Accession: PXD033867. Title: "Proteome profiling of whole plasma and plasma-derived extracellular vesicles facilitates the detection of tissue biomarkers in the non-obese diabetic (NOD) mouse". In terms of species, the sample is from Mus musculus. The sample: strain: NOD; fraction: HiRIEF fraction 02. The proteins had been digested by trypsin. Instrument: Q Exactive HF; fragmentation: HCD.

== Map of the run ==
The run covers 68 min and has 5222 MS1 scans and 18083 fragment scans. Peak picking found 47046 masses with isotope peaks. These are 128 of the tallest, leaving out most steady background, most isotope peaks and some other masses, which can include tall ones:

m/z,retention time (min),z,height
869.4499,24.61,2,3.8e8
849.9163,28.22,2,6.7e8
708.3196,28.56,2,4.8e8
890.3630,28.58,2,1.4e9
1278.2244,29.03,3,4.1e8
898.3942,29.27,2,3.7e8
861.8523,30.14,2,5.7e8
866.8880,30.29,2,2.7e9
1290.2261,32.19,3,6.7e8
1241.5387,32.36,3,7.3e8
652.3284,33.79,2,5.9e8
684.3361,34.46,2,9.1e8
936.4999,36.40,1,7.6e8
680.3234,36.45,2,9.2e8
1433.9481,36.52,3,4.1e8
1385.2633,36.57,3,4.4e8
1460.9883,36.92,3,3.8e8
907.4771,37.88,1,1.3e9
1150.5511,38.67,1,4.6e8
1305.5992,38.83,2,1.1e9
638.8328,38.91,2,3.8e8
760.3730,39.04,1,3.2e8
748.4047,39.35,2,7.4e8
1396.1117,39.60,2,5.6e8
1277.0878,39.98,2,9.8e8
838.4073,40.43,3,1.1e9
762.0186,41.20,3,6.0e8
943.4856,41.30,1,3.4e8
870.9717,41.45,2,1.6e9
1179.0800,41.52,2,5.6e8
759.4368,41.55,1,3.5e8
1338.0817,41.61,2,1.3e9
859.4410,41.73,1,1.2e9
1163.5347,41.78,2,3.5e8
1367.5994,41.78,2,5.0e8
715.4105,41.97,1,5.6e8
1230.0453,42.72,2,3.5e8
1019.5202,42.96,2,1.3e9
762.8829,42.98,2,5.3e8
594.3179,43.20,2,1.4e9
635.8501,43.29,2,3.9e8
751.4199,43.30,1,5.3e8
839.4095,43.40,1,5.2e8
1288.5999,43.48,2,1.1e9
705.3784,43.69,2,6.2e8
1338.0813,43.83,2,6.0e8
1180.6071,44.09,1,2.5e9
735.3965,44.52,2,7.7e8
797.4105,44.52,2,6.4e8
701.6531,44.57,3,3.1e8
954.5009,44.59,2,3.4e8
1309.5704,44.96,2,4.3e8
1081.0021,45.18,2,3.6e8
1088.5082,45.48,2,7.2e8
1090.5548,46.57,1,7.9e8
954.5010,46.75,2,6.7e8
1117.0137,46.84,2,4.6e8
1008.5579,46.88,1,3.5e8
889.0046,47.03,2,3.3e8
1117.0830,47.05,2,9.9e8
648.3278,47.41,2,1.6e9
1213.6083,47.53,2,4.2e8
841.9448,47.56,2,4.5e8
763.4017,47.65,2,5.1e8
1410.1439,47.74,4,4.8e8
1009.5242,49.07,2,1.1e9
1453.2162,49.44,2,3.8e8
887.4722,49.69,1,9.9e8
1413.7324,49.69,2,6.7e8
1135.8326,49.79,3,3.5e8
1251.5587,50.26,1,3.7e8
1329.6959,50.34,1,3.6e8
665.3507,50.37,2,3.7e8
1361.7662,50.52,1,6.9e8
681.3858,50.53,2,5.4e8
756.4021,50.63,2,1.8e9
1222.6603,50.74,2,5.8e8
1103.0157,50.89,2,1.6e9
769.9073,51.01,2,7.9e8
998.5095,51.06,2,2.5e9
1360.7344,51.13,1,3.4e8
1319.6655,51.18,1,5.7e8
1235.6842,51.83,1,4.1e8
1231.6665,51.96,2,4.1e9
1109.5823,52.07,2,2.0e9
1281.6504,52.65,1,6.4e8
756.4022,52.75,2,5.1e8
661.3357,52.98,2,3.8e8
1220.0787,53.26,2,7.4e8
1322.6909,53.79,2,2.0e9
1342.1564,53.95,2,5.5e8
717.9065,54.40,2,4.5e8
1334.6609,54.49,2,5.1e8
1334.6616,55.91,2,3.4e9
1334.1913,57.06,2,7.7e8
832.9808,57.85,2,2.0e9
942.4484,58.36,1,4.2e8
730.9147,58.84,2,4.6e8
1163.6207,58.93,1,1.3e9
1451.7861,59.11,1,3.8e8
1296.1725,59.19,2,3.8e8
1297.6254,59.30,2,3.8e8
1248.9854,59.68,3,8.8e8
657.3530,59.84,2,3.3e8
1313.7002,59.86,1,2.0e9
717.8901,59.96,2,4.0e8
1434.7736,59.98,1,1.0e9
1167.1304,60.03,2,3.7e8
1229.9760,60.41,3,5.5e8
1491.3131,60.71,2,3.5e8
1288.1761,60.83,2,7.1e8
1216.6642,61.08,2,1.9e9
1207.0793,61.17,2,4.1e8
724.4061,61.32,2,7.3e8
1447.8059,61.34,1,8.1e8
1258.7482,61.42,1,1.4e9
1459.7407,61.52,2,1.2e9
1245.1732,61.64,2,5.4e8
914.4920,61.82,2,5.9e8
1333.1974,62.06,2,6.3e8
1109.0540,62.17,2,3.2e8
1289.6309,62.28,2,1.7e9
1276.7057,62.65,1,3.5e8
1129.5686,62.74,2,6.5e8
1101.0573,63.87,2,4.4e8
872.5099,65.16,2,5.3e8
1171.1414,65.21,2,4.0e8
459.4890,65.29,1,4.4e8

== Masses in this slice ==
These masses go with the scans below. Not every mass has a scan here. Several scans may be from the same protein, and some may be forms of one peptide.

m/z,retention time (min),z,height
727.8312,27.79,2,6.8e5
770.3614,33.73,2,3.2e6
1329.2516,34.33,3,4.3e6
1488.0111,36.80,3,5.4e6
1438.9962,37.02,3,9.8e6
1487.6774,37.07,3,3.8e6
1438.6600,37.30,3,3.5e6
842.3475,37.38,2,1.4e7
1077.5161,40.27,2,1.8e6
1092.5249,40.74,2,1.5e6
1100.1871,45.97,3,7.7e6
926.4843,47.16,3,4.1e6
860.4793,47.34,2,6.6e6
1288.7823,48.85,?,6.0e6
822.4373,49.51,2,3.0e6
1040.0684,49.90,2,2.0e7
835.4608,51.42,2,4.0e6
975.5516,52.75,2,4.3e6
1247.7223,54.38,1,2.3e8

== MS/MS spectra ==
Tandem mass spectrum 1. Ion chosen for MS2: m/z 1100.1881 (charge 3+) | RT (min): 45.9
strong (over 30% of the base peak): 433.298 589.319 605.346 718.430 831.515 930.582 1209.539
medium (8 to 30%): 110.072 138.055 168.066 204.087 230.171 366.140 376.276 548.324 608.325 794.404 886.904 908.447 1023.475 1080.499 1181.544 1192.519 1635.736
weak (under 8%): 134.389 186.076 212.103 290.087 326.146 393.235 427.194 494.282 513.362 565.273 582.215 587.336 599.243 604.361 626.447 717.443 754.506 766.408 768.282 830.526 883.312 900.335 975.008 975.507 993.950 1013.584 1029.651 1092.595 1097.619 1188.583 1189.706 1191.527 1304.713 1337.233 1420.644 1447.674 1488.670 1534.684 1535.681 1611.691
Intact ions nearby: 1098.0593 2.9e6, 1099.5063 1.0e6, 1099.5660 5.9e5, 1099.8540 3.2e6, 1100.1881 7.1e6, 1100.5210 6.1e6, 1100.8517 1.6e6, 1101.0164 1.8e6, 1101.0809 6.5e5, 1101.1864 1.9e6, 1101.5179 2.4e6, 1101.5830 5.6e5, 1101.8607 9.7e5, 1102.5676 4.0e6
Rank 1: [+229.1629]-YTNWNDGEPNNTGDGEDC[+57.0215]VVILGN[+0.9840]GK[+229.1629] selected as M+1 (very likely)
From: Mannose-binding protein C (Mbl2, P41317)
Assigned peaks:
  212.10 internal PN
  230.17 tag ion
  326.15 internal PNN
  376.28 y1
  393.24 b1
  427.19 internal PNNT
  433.30 y2
  494.28 b2
  548.32 y3
  587.34 y4-H2O
  599.24 internal PNNTGD
  605.35 y4
  608.33 b3
  718.43 y5
  766.41 a4
  794.40 b4
  831.52 y6
  908.45 b5
  930.58 y7
  1023.48 b6
  1029.65 y8
  1080.50 b7
  1181.54 a8
  1191.53 b8-H2O
  1192.52 b8-NH3
  1209.54 b8
  1304.71 y10
  1420.64 b10
  1534.68 b11
  1535.68 b11 M+1
  1635.74 b12

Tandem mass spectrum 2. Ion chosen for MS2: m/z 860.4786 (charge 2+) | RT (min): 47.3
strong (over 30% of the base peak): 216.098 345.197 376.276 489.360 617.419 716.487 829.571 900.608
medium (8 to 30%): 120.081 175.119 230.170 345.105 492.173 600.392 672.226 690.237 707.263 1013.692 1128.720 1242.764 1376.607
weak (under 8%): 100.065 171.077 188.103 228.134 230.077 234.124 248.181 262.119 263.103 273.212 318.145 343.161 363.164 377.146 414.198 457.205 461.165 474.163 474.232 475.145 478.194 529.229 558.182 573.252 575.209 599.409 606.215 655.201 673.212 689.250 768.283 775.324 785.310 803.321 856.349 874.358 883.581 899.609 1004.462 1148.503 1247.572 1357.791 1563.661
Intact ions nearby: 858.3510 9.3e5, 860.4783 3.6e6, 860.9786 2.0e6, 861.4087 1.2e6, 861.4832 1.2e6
Rank 1: TNFDNDIALVQLK[+229.1629] (near certain)
From: Complement C1s-1 subcomponent (C1s1, Q8CG14) (or a close relative)
Assigned peaks:
  120.08 Imm-F
  188.10 a2
  216.10 b2
  228.13 internal VQ
  230.08 internal DN
  230.17 tag ion
  234.12 internal NF-CO
  262.12 internal NF
  263.10 internal FD
  343.16 internal NDI
  345.11 internal DND
  363.16 b3
  376.28 y1
  377.15 internal NFD
  414.20 internal NDIA
  461.17 b4-NH3
  478.19 b4
  489.36 y2
  492.17 internal FDND
  575.21 b5-NH3
  599.41 y3-H2O
  600.39 y3-NH3
  617.42 y3
  689.25 b6-H2O
  690.24 b6-NH3
  707.26 b6
  716.49 y4
  803.32 b7-NH3
  829.57 y5
  874.36 b8-NH3
  883.58 y6-NH3
  900.61 y6
  1004.46 b9
  1013.69 y7
  1128.72 y8
  1242.76 y9
  1357.79 y10

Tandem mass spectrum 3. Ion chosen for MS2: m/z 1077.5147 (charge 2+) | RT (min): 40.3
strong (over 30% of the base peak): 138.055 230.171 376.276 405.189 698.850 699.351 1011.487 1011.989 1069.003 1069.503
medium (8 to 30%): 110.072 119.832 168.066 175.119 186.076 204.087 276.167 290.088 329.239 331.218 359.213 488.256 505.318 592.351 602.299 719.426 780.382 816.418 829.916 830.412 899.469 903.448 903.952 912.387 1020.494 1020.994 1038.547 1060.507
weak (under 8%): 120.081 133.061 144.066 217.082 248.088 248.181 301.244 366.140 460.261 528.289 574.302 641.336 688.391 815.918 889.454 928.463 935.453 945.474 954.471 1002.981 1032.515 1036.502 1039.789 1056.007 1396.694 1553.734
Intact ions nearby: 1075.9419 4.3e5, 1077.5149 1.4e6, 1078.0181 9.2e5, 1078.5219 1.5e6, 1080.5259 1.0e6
Rank 1: [+229.1629]-EENPTVRPEDYVFTDN (near certain)
From: Complement C1s-1 subcomponent (C1s1, Q8CG14)
Assigned peaks:
  120.08 Imm-F
  133.06 y1
  230.17 tag ion
  248.09 y2
  331.22 a1
  359.21 b1
  460.26 a2
  488.26 b2
  574.30 a3
  602.30 b3
  641.34 b9^2
  698.85 b10^2
  699.35 b4
  780.38 b11^2
  829.92 b12^2
  830.41 b12^2 M+1
  899.47 b6
  903.45 b13^2
  903.95 b13^2 M+1
  1002.98 b15-NH3^2
  1011.49 b15^2
  1011.99 b15^2 M+1
  1038.55 b7-NH3
  1069.00 p-NH3^2
  1069.50 p-NH3^2 M+1
  1396.69 b10

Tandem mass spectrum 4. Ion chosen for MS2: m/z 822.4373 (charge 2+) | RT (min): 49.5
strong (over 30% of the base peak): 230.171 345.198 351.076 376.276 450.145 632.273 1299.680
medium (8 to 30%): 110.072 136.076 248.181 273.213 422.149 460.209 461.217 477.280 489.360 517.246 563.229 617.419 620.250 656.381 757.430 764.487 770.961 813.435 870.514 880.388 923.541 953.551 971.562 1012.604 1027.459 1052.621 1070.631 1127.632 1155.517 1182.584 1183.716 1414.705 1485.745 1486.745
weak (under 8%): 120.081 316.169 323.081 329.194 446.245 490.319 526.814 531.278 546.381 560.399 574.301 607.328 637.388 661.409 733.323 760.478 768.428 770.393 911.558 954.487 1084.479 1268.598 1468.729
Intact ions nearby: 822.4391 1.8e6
Rank 1: [+229.1629]-N[+0.9840]GDDTFFGALK[+229.1629] (near certain)
From: Tumor necrosis factor ligand superfamily member 13B (Tnfsf13b, Q9WU72)
Assigned peaks:
  120.08 Imm-F
  230.17 tag ion
  345.20 b1
  376.28 y1
  489.36 y2
  517.25 b3
  560.40 y3
  617.42 y4
  632.27 b4
  733.32 b5
  764.49 y5
  813.44 p-H2O^2
  880.39 b6
  911.56 y6
  1012.60 y7
  1027.46 b7
  1084.48 b8
  1127.63 y8
  1155.52 b9
  1268.60 b10
  1299.68 y10

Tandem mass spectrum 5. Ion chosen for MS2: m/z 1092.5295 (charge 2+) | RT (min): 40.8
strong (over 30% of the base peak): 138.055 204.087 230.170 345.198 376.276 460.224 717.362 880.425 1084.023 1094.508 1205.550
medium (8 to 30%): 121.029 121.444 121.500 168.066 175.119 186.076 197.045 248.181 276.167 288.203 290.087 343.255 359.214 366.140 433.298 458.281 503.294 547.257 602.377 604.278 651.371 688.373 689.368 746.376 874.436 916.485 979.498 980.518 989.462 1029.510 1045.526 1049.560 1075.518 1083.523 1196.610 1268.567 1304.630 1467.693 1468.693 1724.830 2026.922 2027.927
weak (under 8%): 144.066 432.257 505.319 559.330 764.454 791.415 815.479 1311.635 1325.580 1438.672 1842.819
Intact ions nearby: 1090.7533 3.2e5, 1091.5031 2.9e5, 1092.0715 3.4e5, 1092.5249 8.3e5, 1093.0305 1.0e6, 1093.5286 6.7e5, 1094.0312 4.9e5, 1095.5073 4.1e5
Rank 1: [+229.1629]-DDSGIYVC[+57.0215]EGINEAGISR (near certain)
From: Vascular cell adhesion protein 1 (Vcam1, P29533)
Assigned peaks:
  175.12 y1
  230.17 tag ion
  345.20 b1
  432.26 y4
  460.22 b2
  503.29 y5
  547.26 b3
  604.28 b4
  689.37 a5
  717.36 b5
  746.38 y7
  880.43 b6
  916.49 y9
  979.50 b7
  1045.53 y10
  1083.52 p-H2O^2
  1084.02 p-NH3^2
  1205.55 y11
  1268.57 b9
  1304.63 y12
  1325.58 b10
  1438.67 b11
  1467.69 y13
  1468.69 y13 M+1
  1724.83 y16

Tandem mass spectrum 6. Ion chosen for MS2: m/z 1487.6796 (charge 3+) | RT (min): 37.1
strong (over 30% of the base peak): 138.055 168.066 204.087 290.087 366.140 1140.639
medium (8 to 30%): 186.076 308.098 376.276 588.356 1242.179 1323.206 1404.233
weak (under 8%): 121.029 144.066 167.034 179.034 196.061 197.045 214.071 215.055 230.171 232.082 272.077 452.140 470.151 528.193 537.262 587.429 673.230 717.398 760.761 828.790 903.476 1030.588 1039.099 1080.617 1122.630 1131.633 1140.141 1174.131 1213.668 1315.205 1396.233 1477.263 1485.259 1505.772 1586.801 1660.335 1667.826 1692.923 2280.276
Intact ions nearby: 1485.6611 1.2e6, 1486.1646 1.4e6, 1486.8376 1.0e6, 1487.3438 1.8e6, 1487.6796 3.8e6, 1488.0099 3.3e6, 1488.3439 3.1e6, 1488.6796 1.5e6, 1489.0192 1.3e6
Rank 1: [+229.1629]-K[+229.1629]ITAN[+2382.8202]STWEPDK[+229.1629] selected as M+1 (very likely)
From: Complement C1s-1 subcomponent (C1s1, Q8CG14)
Assigned peaks:
  138.06 oxonium HexNAc fragment
  144.07 oxonium HexNAc fragment
  168.07 oxonium HexNAc-2H2O
  186.08 oxonium HexNAc-H2O
  204.09 oxonium HexNAc
  230.17 tag ion
  290.09 oxonium NeuGc-H2O
  308.10 oxonium NeuGc
  366.14 oxonium HexHexNAc
  376.28 y1
  528.19 oxonium Hex2HexNAc
  587.43 b1
  588.36 y3
  717.40 y4
  760.76 Y1^3
  903.48 y5
  1039.10 Y0^2
  1140.64 Y1^2
  1213.67 Y1+Fuc^2
  1242.18 Y2^2
  1315.21 Y2+Fuc^2
  1323.21 Y3^2
  1404.23 Y4^2
  1485.26 Y5^2
  2280.28 Y1

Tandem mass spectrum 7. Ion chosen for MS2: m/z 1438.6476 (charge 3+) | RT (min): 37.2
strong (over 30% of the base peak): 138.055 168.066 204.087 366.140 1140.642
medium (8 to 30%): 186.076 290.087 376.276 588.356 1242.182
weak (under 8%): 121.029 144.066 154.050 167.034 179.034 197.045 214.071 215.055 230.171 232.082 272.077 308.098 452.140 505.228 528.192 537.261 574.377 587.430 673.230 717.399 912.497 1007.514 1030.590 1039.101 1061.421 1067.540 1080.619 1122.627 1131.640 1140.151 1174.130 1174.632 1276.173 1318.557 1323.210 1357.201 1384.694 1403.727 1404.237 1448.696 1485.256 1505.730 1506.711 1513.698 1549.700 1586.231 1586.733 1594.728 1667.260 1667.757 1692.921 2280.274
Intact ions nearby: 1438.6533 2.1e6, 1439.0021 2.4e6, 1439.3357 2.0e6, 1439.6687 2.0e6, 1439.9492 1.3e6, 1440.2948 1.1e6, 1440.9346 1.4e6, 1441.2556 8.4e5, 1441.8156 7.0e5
Rank 1: [+229.1629]-K[+229.1629]ITAN[+2236.7623]STWEPDK[+229.1629] (very likely)
From: Complement C1s-1 subcomponent (C1s1, Q8CG14)
Assigned peaks:
  138.06 oxonium HexNAc fragment
  144.07 oxonium HexNAc fragment
  168.07 oxonium HexNAc-2H2O
  186.08 oxonium HexNAc-H2O
  204.09 oxonium HexNAc
  230.17 tag ion
  290.09 oxonium NeuGc-H2O
  308.10 oxonium NeuGc
  366.14 oxonium HexHexNAc
  376.28 y1
  528.19 oxonium Hex2HexNAc
  587.43 b1
  588.36 y3
  717.40 y4
  1039.10 Y0^2
  1140.64 Y1^2
  1242.18 Y2^2
  1323.21 Y3^2
  1404.24 Y4^2
  1485.26 Y5^2
  2280.27 Y1

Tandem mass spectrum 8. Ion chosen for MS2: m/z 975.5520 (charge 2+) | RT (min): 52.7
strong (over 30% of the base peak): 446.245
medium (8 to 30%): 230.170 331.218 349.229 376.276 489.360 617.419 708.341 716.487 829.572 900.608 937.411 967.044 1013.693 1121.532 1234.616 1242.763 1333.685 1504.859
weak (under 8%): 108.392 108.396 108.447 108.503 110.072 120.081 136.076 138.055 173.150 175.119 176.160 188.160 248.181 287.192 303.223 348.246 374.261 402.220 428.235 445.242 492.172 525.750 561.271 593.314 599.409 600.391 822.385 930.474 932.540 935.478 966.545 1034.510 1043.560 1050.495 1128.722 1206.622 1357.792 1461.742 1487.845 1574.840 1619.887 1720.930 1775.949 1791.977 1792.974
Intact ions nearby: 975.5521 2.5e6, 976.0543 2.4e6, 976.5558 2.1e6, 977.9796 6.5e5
Compared with scan 2, the neutral mass is about 230.15 Da heavier. Shared peaks include that scan's y3, y4, y5, y6, y7, y8, y9 and y10. Shifted by that mass: that scan's b2 to 446.25, b3 to 593.31, b4 to 708.34, b6 to 937.41, b9 to 1234.62.
Rank 1: [+229.1629]-TN[+0.9840]FDNDIALVQLK[+229.1629] (near certain)
From: Complement C1s-1 subcomponent (C1s1, Q8CG14) (or a close relative)
Assigned peaks:
  120.08 Imm-F
  230.17 tag ion
  303.22 a1
  331.22 b1
  376.28 y1
  428.24 b2-H2O
  446.25 b2
  489.36 y2
  492.17 internal N[+0.9840]FDN
  593.31 b3
  599.41 y3-H2O
  600.39 y3-NH3
  617.42 y3
  708.34 b4
  716.49 y4
  822.39 b5
  829.57 y5
  900.61 y6
  937.41 b6
  966.55 p-H2O^2
  967.04 p-NH3^2
  1013.69 y7
  1050.50 b7
  1121.53 b8
  1128.72 y8
  1206.62 a9
  1234.62 b9
  1242.76 y9
  1333.69 b10
  1357.79 y10
  1461.74 b11
  1487.85 y11-NH3
  1504.86 y11
  1574.84 b12
  1619.89 y12

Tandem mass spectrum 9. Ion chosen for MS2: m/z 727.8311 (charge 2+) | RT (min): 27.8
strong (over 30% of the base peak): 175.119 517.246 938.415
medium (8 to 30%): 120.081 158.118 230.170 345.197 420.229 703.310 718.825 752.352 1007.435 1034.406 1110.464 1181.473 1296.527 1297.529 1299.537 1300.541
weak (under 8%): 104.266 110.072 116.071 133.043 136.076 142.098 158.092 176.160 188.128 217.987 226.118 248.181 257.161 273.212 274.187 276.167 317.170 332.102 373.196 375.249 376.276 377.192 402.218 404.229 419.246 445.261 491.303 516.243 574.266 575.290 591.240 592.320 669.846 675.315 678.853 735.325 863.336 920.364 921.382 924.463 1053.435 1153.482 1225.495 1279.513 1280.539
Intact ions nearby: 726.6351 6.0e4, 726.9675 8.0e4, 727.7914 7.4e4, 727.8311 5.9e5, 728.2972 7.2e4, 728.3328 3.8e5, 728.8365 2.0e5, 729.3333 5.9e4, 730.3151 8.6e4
Rank 1: [+229.1629]-DGN[+0.9840]GEC[+57.0215]GNFVR (near certain)
From: Semaphorin-3F (Sema3f, O88632)
Assigned peaks:
  120.08 Imm-F
  133.04 Imm-C(cam)
  158.09 y1-NH3
  175.12 y1
  230.17 tag ion
  257.16 y2-NH3
  274.19 y2
  332.10 internal C[+57.0215]GN
  345.20 b1
  402.22 b2
  404.23 y3-NH3
  517.25 b3
  574.27 b4
  575.29 y5-NH3
  592.32 y5
  675.32 a5
  703.31 b5
  718.83 p-H2O^2
  735.33 y6-NH3
  752.35 y6
  863.34 b6
  920.36 b7
  921.38 y8-NH3
  938.42 y8
  1034.41 b8
  1053.44 y9
  1110.46 y10
  1153.48 a9
  1181.47 b9
  1280.54 b10

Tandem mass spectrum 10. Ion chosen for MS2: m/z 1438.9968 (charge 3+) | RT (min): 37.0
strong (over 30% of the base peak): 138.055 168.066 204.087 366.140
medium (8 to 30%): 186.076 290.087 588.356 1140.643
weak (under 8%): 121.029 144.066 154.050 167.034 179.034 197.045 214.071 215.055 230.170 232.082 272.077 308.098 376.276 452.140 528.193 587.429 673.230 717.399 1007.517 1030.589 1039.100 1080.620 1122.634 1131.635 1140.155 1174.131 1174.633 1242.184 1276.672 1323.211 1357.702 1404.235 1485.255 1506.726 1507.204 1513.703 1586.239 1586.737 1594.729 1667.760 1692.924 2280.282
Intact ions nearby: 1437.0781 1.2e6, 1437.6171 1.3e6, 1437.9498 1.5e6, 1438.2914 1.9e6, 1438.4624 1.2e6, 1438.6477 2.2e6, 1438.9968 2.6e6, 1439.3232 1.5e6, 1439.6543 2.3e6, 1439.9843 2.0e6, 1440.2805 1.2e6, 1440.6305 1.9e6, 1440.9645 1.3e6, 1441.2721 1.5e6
Rank 1: [+229.1629]-K[+229.1629]ITAN[+2236.7623]STWEPDK[+229.1629] selected as M+1 (very likely)
From: Complement C1s-1 subcomponent (C1s1, Q8CG14)
Assigned peaks:
  138.06 oxonium HexNAc fragment
  144.07 oxonium HexNAc fragment
  168.07 oxonium HexNAc-2H2O
  186.08 oxonium HexNAc-H2O
  204.09 oxonium HexNAc
  230.17 tag ion
  290.09 oxonium NeuGc-H2O
  308.10 oxonium NeuGc
  366.14 oxonium HexHexNAc
  376.28 y1
  528.19 oxonium Hex2HexNAc
  587.43 b1
  588.36 y3
  717.40 y4
  1039.10 Y0^2
  1140.64 Y1^2
  1242.18 Y2^2
  1323.21 Y3^2
  1404.24 Y4^2
  1485.26 Y5^2
  2280.28 Y1

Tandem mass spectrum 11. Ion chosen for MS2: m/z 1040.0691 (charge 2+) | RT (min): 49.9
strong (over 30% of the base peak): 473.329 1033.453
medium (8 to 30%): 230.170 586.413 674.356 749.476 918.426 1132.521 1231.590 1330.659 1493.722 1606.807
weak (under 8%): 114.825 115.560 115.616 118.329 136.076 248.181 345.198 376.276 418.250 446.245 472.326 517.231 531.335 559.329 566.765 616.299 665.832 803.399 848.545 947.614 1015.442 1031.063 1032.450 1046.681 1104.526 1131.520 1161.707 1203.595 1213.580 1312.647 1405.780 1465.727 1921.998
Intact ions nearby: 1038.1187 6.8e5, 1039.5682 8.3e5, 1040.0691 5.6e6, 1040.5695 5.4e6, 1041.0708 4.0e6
Rank 1: [+229.1629]-DTLDEDDVVVYIPK[+229.1629] (near certain)
From: Plasminogen activator inhibitor 2, macrophage (Serpinb2, P12388)
Assigned peaks:
  136.08 Imm-Y
  230.17 tag ion
  345.20 b1
  376.28 y1
  418.25 a2
  446.25 b2
  473.33 y2
  531.34 a3
  559.33 b3
  586.41 y3
  674.36 b4
  749.48 y4
  803.40 b5
  848.55 y5
  918.43 b6
  947.61 y6
  1015.44 b7-H2O
  1031.06 p-H2O^2
  1033.45 b7
  1046.68 y7
  1104.53 a8
  1132.52 b8
  1161.71 y8
  1203.60 a9
  1213.58 b9-H2O
  1231.59 b9
  1312.65 b10-H2O
  1330.66 b10
  1405.78 y10
  1465.73 a11
  1493.72 b11
  1606.81 b12

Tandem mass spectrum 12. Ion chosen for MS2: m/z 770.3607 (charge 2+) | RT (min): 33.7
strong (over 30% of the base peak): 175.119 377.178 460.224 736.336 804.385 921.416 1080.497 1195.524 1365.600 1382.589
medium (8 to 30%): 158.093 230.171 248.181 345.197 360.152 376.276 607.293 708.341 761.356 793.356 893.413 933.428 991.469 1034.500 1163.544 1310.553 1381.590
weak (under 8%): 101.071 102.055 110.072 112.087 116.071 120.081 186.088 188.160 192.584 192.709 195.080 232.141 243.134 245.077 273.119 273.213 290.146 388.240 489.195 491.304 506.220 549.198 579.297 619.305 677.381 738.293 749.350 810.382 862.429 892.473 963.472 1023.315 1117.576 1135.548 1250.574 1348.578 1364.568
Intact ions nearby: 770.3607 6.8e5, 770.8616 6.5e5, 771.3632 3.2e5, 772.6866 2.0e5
Rank 1: [+229.1629]-DDFEGQLESDR (near certain)
From: Reelin (Reln, Q60841)
Assigned peaks:
  101.07 Imm-Q
  102.06 Imm-E
  112.09 Imm-R-NH3
  120.08 Imm-F
  158.09 y1-NH3
  175.12 y1
  186.09 internal GQ
  230.17 tag ion
  243.13 internal LE
  273.12 y2-NH3
  290.15 y2
  345.20 b1
  360.15 y3-NH3
  377.18 y3
  460.22 b2
  489.20 y4-NH3
  506.22 y4
  579.30 a3
  607.29 b3
  619.31 y5
  708.34 a4
  736.34 b4
  761.36 p-H2O^2
  793.36 b5
  804.39 y7
  921.42 b6
  933.43 y8
  1034.50 b7
  1080.50 y9
  1135.55 a8
  1163.54 b8
  1195.52 y10
  1250.57 b9
  1348.58 b10-NH3
  1365.60 b10

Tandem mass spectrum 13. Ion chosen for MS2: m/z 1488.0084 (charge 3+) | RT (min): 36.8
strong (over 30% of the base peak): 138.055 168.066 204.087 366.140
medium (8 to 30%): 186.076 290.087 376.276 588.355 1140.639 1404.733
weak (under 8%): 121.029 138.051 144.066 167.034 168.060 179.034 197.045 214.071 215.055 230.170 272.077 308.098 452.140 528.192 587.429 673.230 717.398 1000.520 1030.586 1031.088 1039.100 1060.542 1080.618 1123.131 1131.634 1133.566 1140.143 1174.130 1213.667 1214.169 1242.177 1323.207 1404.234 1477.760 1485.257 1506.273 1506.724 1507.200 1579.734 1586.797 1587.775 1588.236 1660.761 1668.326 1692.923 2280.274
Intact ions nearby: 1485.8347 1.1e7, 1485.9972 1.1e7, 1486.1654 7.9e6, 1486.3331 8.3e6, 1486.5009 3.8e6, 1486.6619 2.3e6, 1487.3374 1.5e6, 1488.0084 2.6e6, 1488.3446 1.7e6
Rank 1: [+229.1629]-K[+229.1629]ITAN[+2382.8202]STWEPDK[+229.1629] selected as M+2 (very likely)
From: Complement C1s-1 subcomponent (C1s1, Q8CG14)
Assigned peaks:
  138.06 oxonium HexNAc fragment
  144.07 oxonium HexNAc fragment
  168.07 oxonium HexNAc-2H2O
  186.08 oxonium HexNAc-H2O
  204.09 oxonium HexNAc
  230.17 tag ion
  290.09 oxonium NeuGc-H2O
  308.10 oxonium NeuGc
  366.14 oxonium HexHexNAc
  376.28 y1
  528.19 oxonium Hex2HexNAc
  587.43 b1
  588.36 y3
  717.40 y4
  1039.10 Y0^2
  1140.64 Y1^2
  1213.67 Y1+Fuc^2
  1214.17 Y1+Fuc^2 M+1
  1242.18 Y2^2
  1323.21 Y3^2
  1404.23 Y4^2
  1404.73 Y4^2 M+1
  1485.26 Y5^2
  2280.27 Y1

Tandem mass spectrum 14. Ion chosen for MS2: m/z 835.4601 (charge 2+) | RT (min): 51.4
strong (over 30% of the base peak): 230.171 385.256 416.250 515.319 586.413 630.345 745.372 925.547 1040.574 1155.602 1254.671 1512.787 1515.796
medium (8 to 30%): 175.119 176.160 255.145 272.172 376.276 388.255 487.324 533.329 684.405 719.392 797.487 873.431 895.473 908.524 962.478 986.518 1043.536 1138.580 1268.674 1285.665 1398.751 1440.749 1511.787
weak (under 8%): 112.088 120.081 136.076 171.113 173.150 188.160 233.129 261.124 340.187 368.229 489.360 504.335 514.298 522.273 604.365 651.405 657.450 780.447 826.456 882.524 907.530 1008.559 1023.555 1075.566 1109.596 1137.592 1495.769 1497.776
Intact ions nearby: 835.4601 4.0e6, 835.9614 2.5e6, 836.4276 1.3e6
Rank 1: [+229.1629]-WVN[+0.9840]DQLGIELPR (near certain)
From: Complement C1s-1 subcomponent (C1s1, Q8CG14) (or a close relative)
Assigned peaks:
  112.09 Imm-R-NH3
  171.11 internal LG
  175.12 y1
  230.17 tag ion
  255.15 y2-NH3
  272.17 y2
  340.19 internal ELP
  368.23 y3-NH3
  385.26 y3
  388.26 a1
  416.25 b1
  487.32 a2
  514.30 y4
  515.32 b2
  630.35 b3
  684.41 y6
  745.37 b4
  797.49 y7
  826.46 p-H2O^2
  873.43 b5
  907.53 y8-H2O
  908.52 y8-NH3
  925.55 y8
  986.52 b6
  1023.56 y9-NH3
  1040.57 y9
  1043.54 b7
  1137.59 y10-H2O
  1138.58 y10-NH3
  1155.60 y10
  1254.67 y11
  1285.67 b9
  1398.75 b10

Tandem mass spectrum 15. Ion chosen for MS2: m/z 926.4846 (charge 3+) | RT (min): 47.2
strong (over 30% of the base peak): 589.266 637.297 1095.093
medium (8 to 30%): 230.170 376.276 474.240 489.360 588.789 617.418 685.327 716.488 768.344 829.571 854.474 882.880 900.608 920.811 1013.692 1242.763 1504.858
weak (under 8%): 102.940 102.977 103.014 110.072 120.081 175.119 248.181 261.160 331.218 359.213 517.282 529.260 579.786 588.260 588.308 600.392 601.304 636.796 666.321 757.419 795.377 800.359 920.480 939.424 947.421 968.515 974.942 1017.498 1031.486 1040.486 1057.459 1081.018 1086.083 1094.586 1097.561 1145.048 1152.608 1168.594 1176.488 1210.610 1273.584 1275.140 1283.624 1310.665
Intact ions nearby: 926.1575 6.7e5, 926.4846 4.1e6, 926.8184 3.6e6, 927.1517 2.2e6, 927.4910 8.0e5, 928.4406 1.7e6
Relative to scan 8, this peptide measures about 827.34 Da heavier. Shared peaks include that scan's y2, y3, y4, y5, y6, y7, y9 and y11. Moved by the same mass: scan 8's b2 to 1273.58 (b9 here).
Rank 1: [+229.1629]-EDDPNTRTN[+0.9840]FDNDIALVQLK[+229.1629] (near certain)
From: Complement C1s-1 subcomponent (C1s1, Q8CG14)
Assigned peaks:
  120.08 Imm-F
  230.17 tag ion
  331.22 a1
  359.21 b1
  376.28 y1
  474.24 b2
  489.36 y2
  529.26 b7^2
  579.79 b8^2
  589.27 b3
  600.39 y3-NH3
  617.42 y3
  637.30 b9^2
  685.33 internal PNTRTN[+0.9840]
  716.49 y4
  768.34 b11^2
  800.36 b5
  829.57 y5
  882.88 b13^2
  900.61 y6
  920.48 p-H2O^3
  920.81 p-NH3^3
  939.42 b14^2
  974.94 b15^2
  1013.69 y7
  1031.49 b16^2
  1040.49 b7-NH3
  1081.02 b17^2
  1086.08 y17-H2O^2
  1095.09 y17^2
  1145.05 b18^2
  1152.61 y18^2
  1242.76 y9
  1273.58 b9
  1504.86 y11

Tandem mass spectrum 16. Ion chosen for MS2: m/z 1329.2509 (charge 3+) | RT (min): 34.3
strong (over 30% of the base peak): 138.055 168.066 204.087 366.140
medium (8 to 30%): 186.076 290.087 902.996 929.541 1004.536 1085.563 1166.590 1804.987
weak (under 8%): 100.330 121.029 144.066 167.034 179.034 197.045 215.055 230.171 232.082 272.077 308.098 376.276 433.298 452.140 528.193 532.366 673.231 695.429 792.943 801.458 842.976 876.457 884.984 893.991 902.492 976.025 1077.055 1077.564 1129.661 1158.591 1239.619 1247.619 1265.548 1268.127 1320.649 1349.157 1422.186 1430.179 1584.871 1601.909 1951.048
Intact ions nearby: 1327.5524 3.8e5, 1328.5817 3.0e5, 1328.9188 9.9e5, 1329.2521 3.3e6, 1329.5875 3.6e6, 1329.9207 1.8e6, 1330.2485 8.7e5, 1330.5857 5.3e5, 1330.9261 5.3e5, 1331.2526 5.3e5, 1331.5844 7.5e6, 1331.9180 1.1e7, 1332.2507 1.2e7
Rank 1: [+229.1629]-N[+2382.8202]ESLPHYVGK[+229.1629] selected as M+1 (very likely)
From: Cadherin-5 (Cdh5, P55284)
Assigned peaks:
  138.06 oxonium HexNAc fragment
  144.07 oxonium HexNAc fragment
  168.07 oxonium HexNAc-2H2O
  186.08 oxonium HexNAc-H2O
  204.09 oxonium HexNAc
  230.17 tag ion
  290.09 oxonium NeuGc-H2O
  308.10 oxonium NeuGc
  366.14 oxonium HexHexNAc
  376.28 y1
  433.30 y2
  528.19 oxonium Hex2HexNAc
  532.37 y3
  695.43 y4
  801.46 Y0^2
  903.00 Y1^2
  929.54 y6
  976.03 Y1+Fuc^2
  1004.54 Y2^2
  1077.56 Y2+Fuc^2
  1085.56 Y3^2
  1129.66 y8
  1166.59 Y4^2
  1247.62 Y5^2
  1601.91 Y0
  1804.99 Y1
  1951.05 Y1+Fuc

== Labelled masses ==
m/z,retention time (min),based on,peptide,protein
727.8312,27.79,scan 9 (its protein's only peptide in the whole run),[+229.1629]-DGN[+0.9840]GEC[+57.0215]GNFVR,Sema3f (rests on one peptide)
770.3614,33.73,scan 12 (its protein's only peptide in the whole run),[+229.1629]-DDFEGQLESDR,Reln (rests on one peptide)
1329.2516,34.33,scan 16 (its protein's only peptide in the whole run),[+229.1629]-N[+2382.8202]ESLPHYVGK[+229.1629] selected as M+1,Cdh5 (rests on one peptide)
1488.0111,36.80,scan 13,[+229.1629]-K[+229.1629]ITAN[+2382.8202]STWEPDK[+229.1629] selected as M+2,C1s1
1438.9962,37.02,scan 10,[+229.1629]-K[+229.1629]ITAN[+2236.7623]STWEPDK[+229.1629] selected as M+1,C1s1
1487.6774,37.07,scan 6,[+229.1629]-K[+229.1629]ITAN[+2382.8202]STWEPDK[+229.1629] selected as M+1,C1s1
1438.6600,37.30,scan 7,[+229.1629]-K[+229.1629]ITAN[+2236.7623]STWEPDK[+229.1629],C1s1
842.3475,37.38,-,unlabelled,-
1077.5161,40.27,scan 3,[+229.1629]-EENPTVRPEDYVFTDN,C1s1
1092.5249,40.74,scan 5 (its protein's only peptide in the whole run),[+229.1629]-DDSGIYVC[+57.0215]EGINEAGISR,Vcam1 (rests on one peptide)
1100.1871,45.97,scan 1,[+229.1629]-YTNWNDGEPNNTGDGEDC[+57.0215]VVILGN[+0.9840]GK[+229.1629] selected as M+1,Mbl2
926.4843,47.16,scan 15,[+229.1629]-EDDPNTRTN[+0.9840]FDNDIALVQLK[+229.1629],C1s1
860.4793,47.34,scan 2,TNFDNDIALVQLK[+229.1629],C1s1 (or a close relative)
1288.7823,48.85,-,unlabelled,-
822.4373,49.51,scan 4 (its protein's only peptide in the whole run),[+229.1629]-N[+0.9840]GDDTFFGALK[+229.1629],Tnfsf13b (rests on one peptide)
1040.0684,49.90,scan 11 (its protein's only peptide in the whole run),[+229.1629]-DTLDEDDVVVYIPK[+229.1629],Serpinb2 (rests on one peptide)
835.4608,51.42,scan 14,[+229.1629]-WVN[+0.9840]DQLGIELPR,C1s1 (or a close relative)
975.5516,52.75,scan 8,[+229.1629]-TN[+0.9840]FDNDIALVQLK[+229.1629],C1s1 (or a close relative)
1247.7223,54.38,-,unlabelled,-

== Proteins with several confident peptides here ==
- Scans 2, 3, 6, 7, 8, 10, 13, 14 and 15: 5 peptides of Complement C1s-1 subcomponent (C1s1, Q8CG14). These scans cover residues 297-308, 409-420, 517-536 and 600-615 of its 688 residues. 2 of the peptides could also come from a close relative.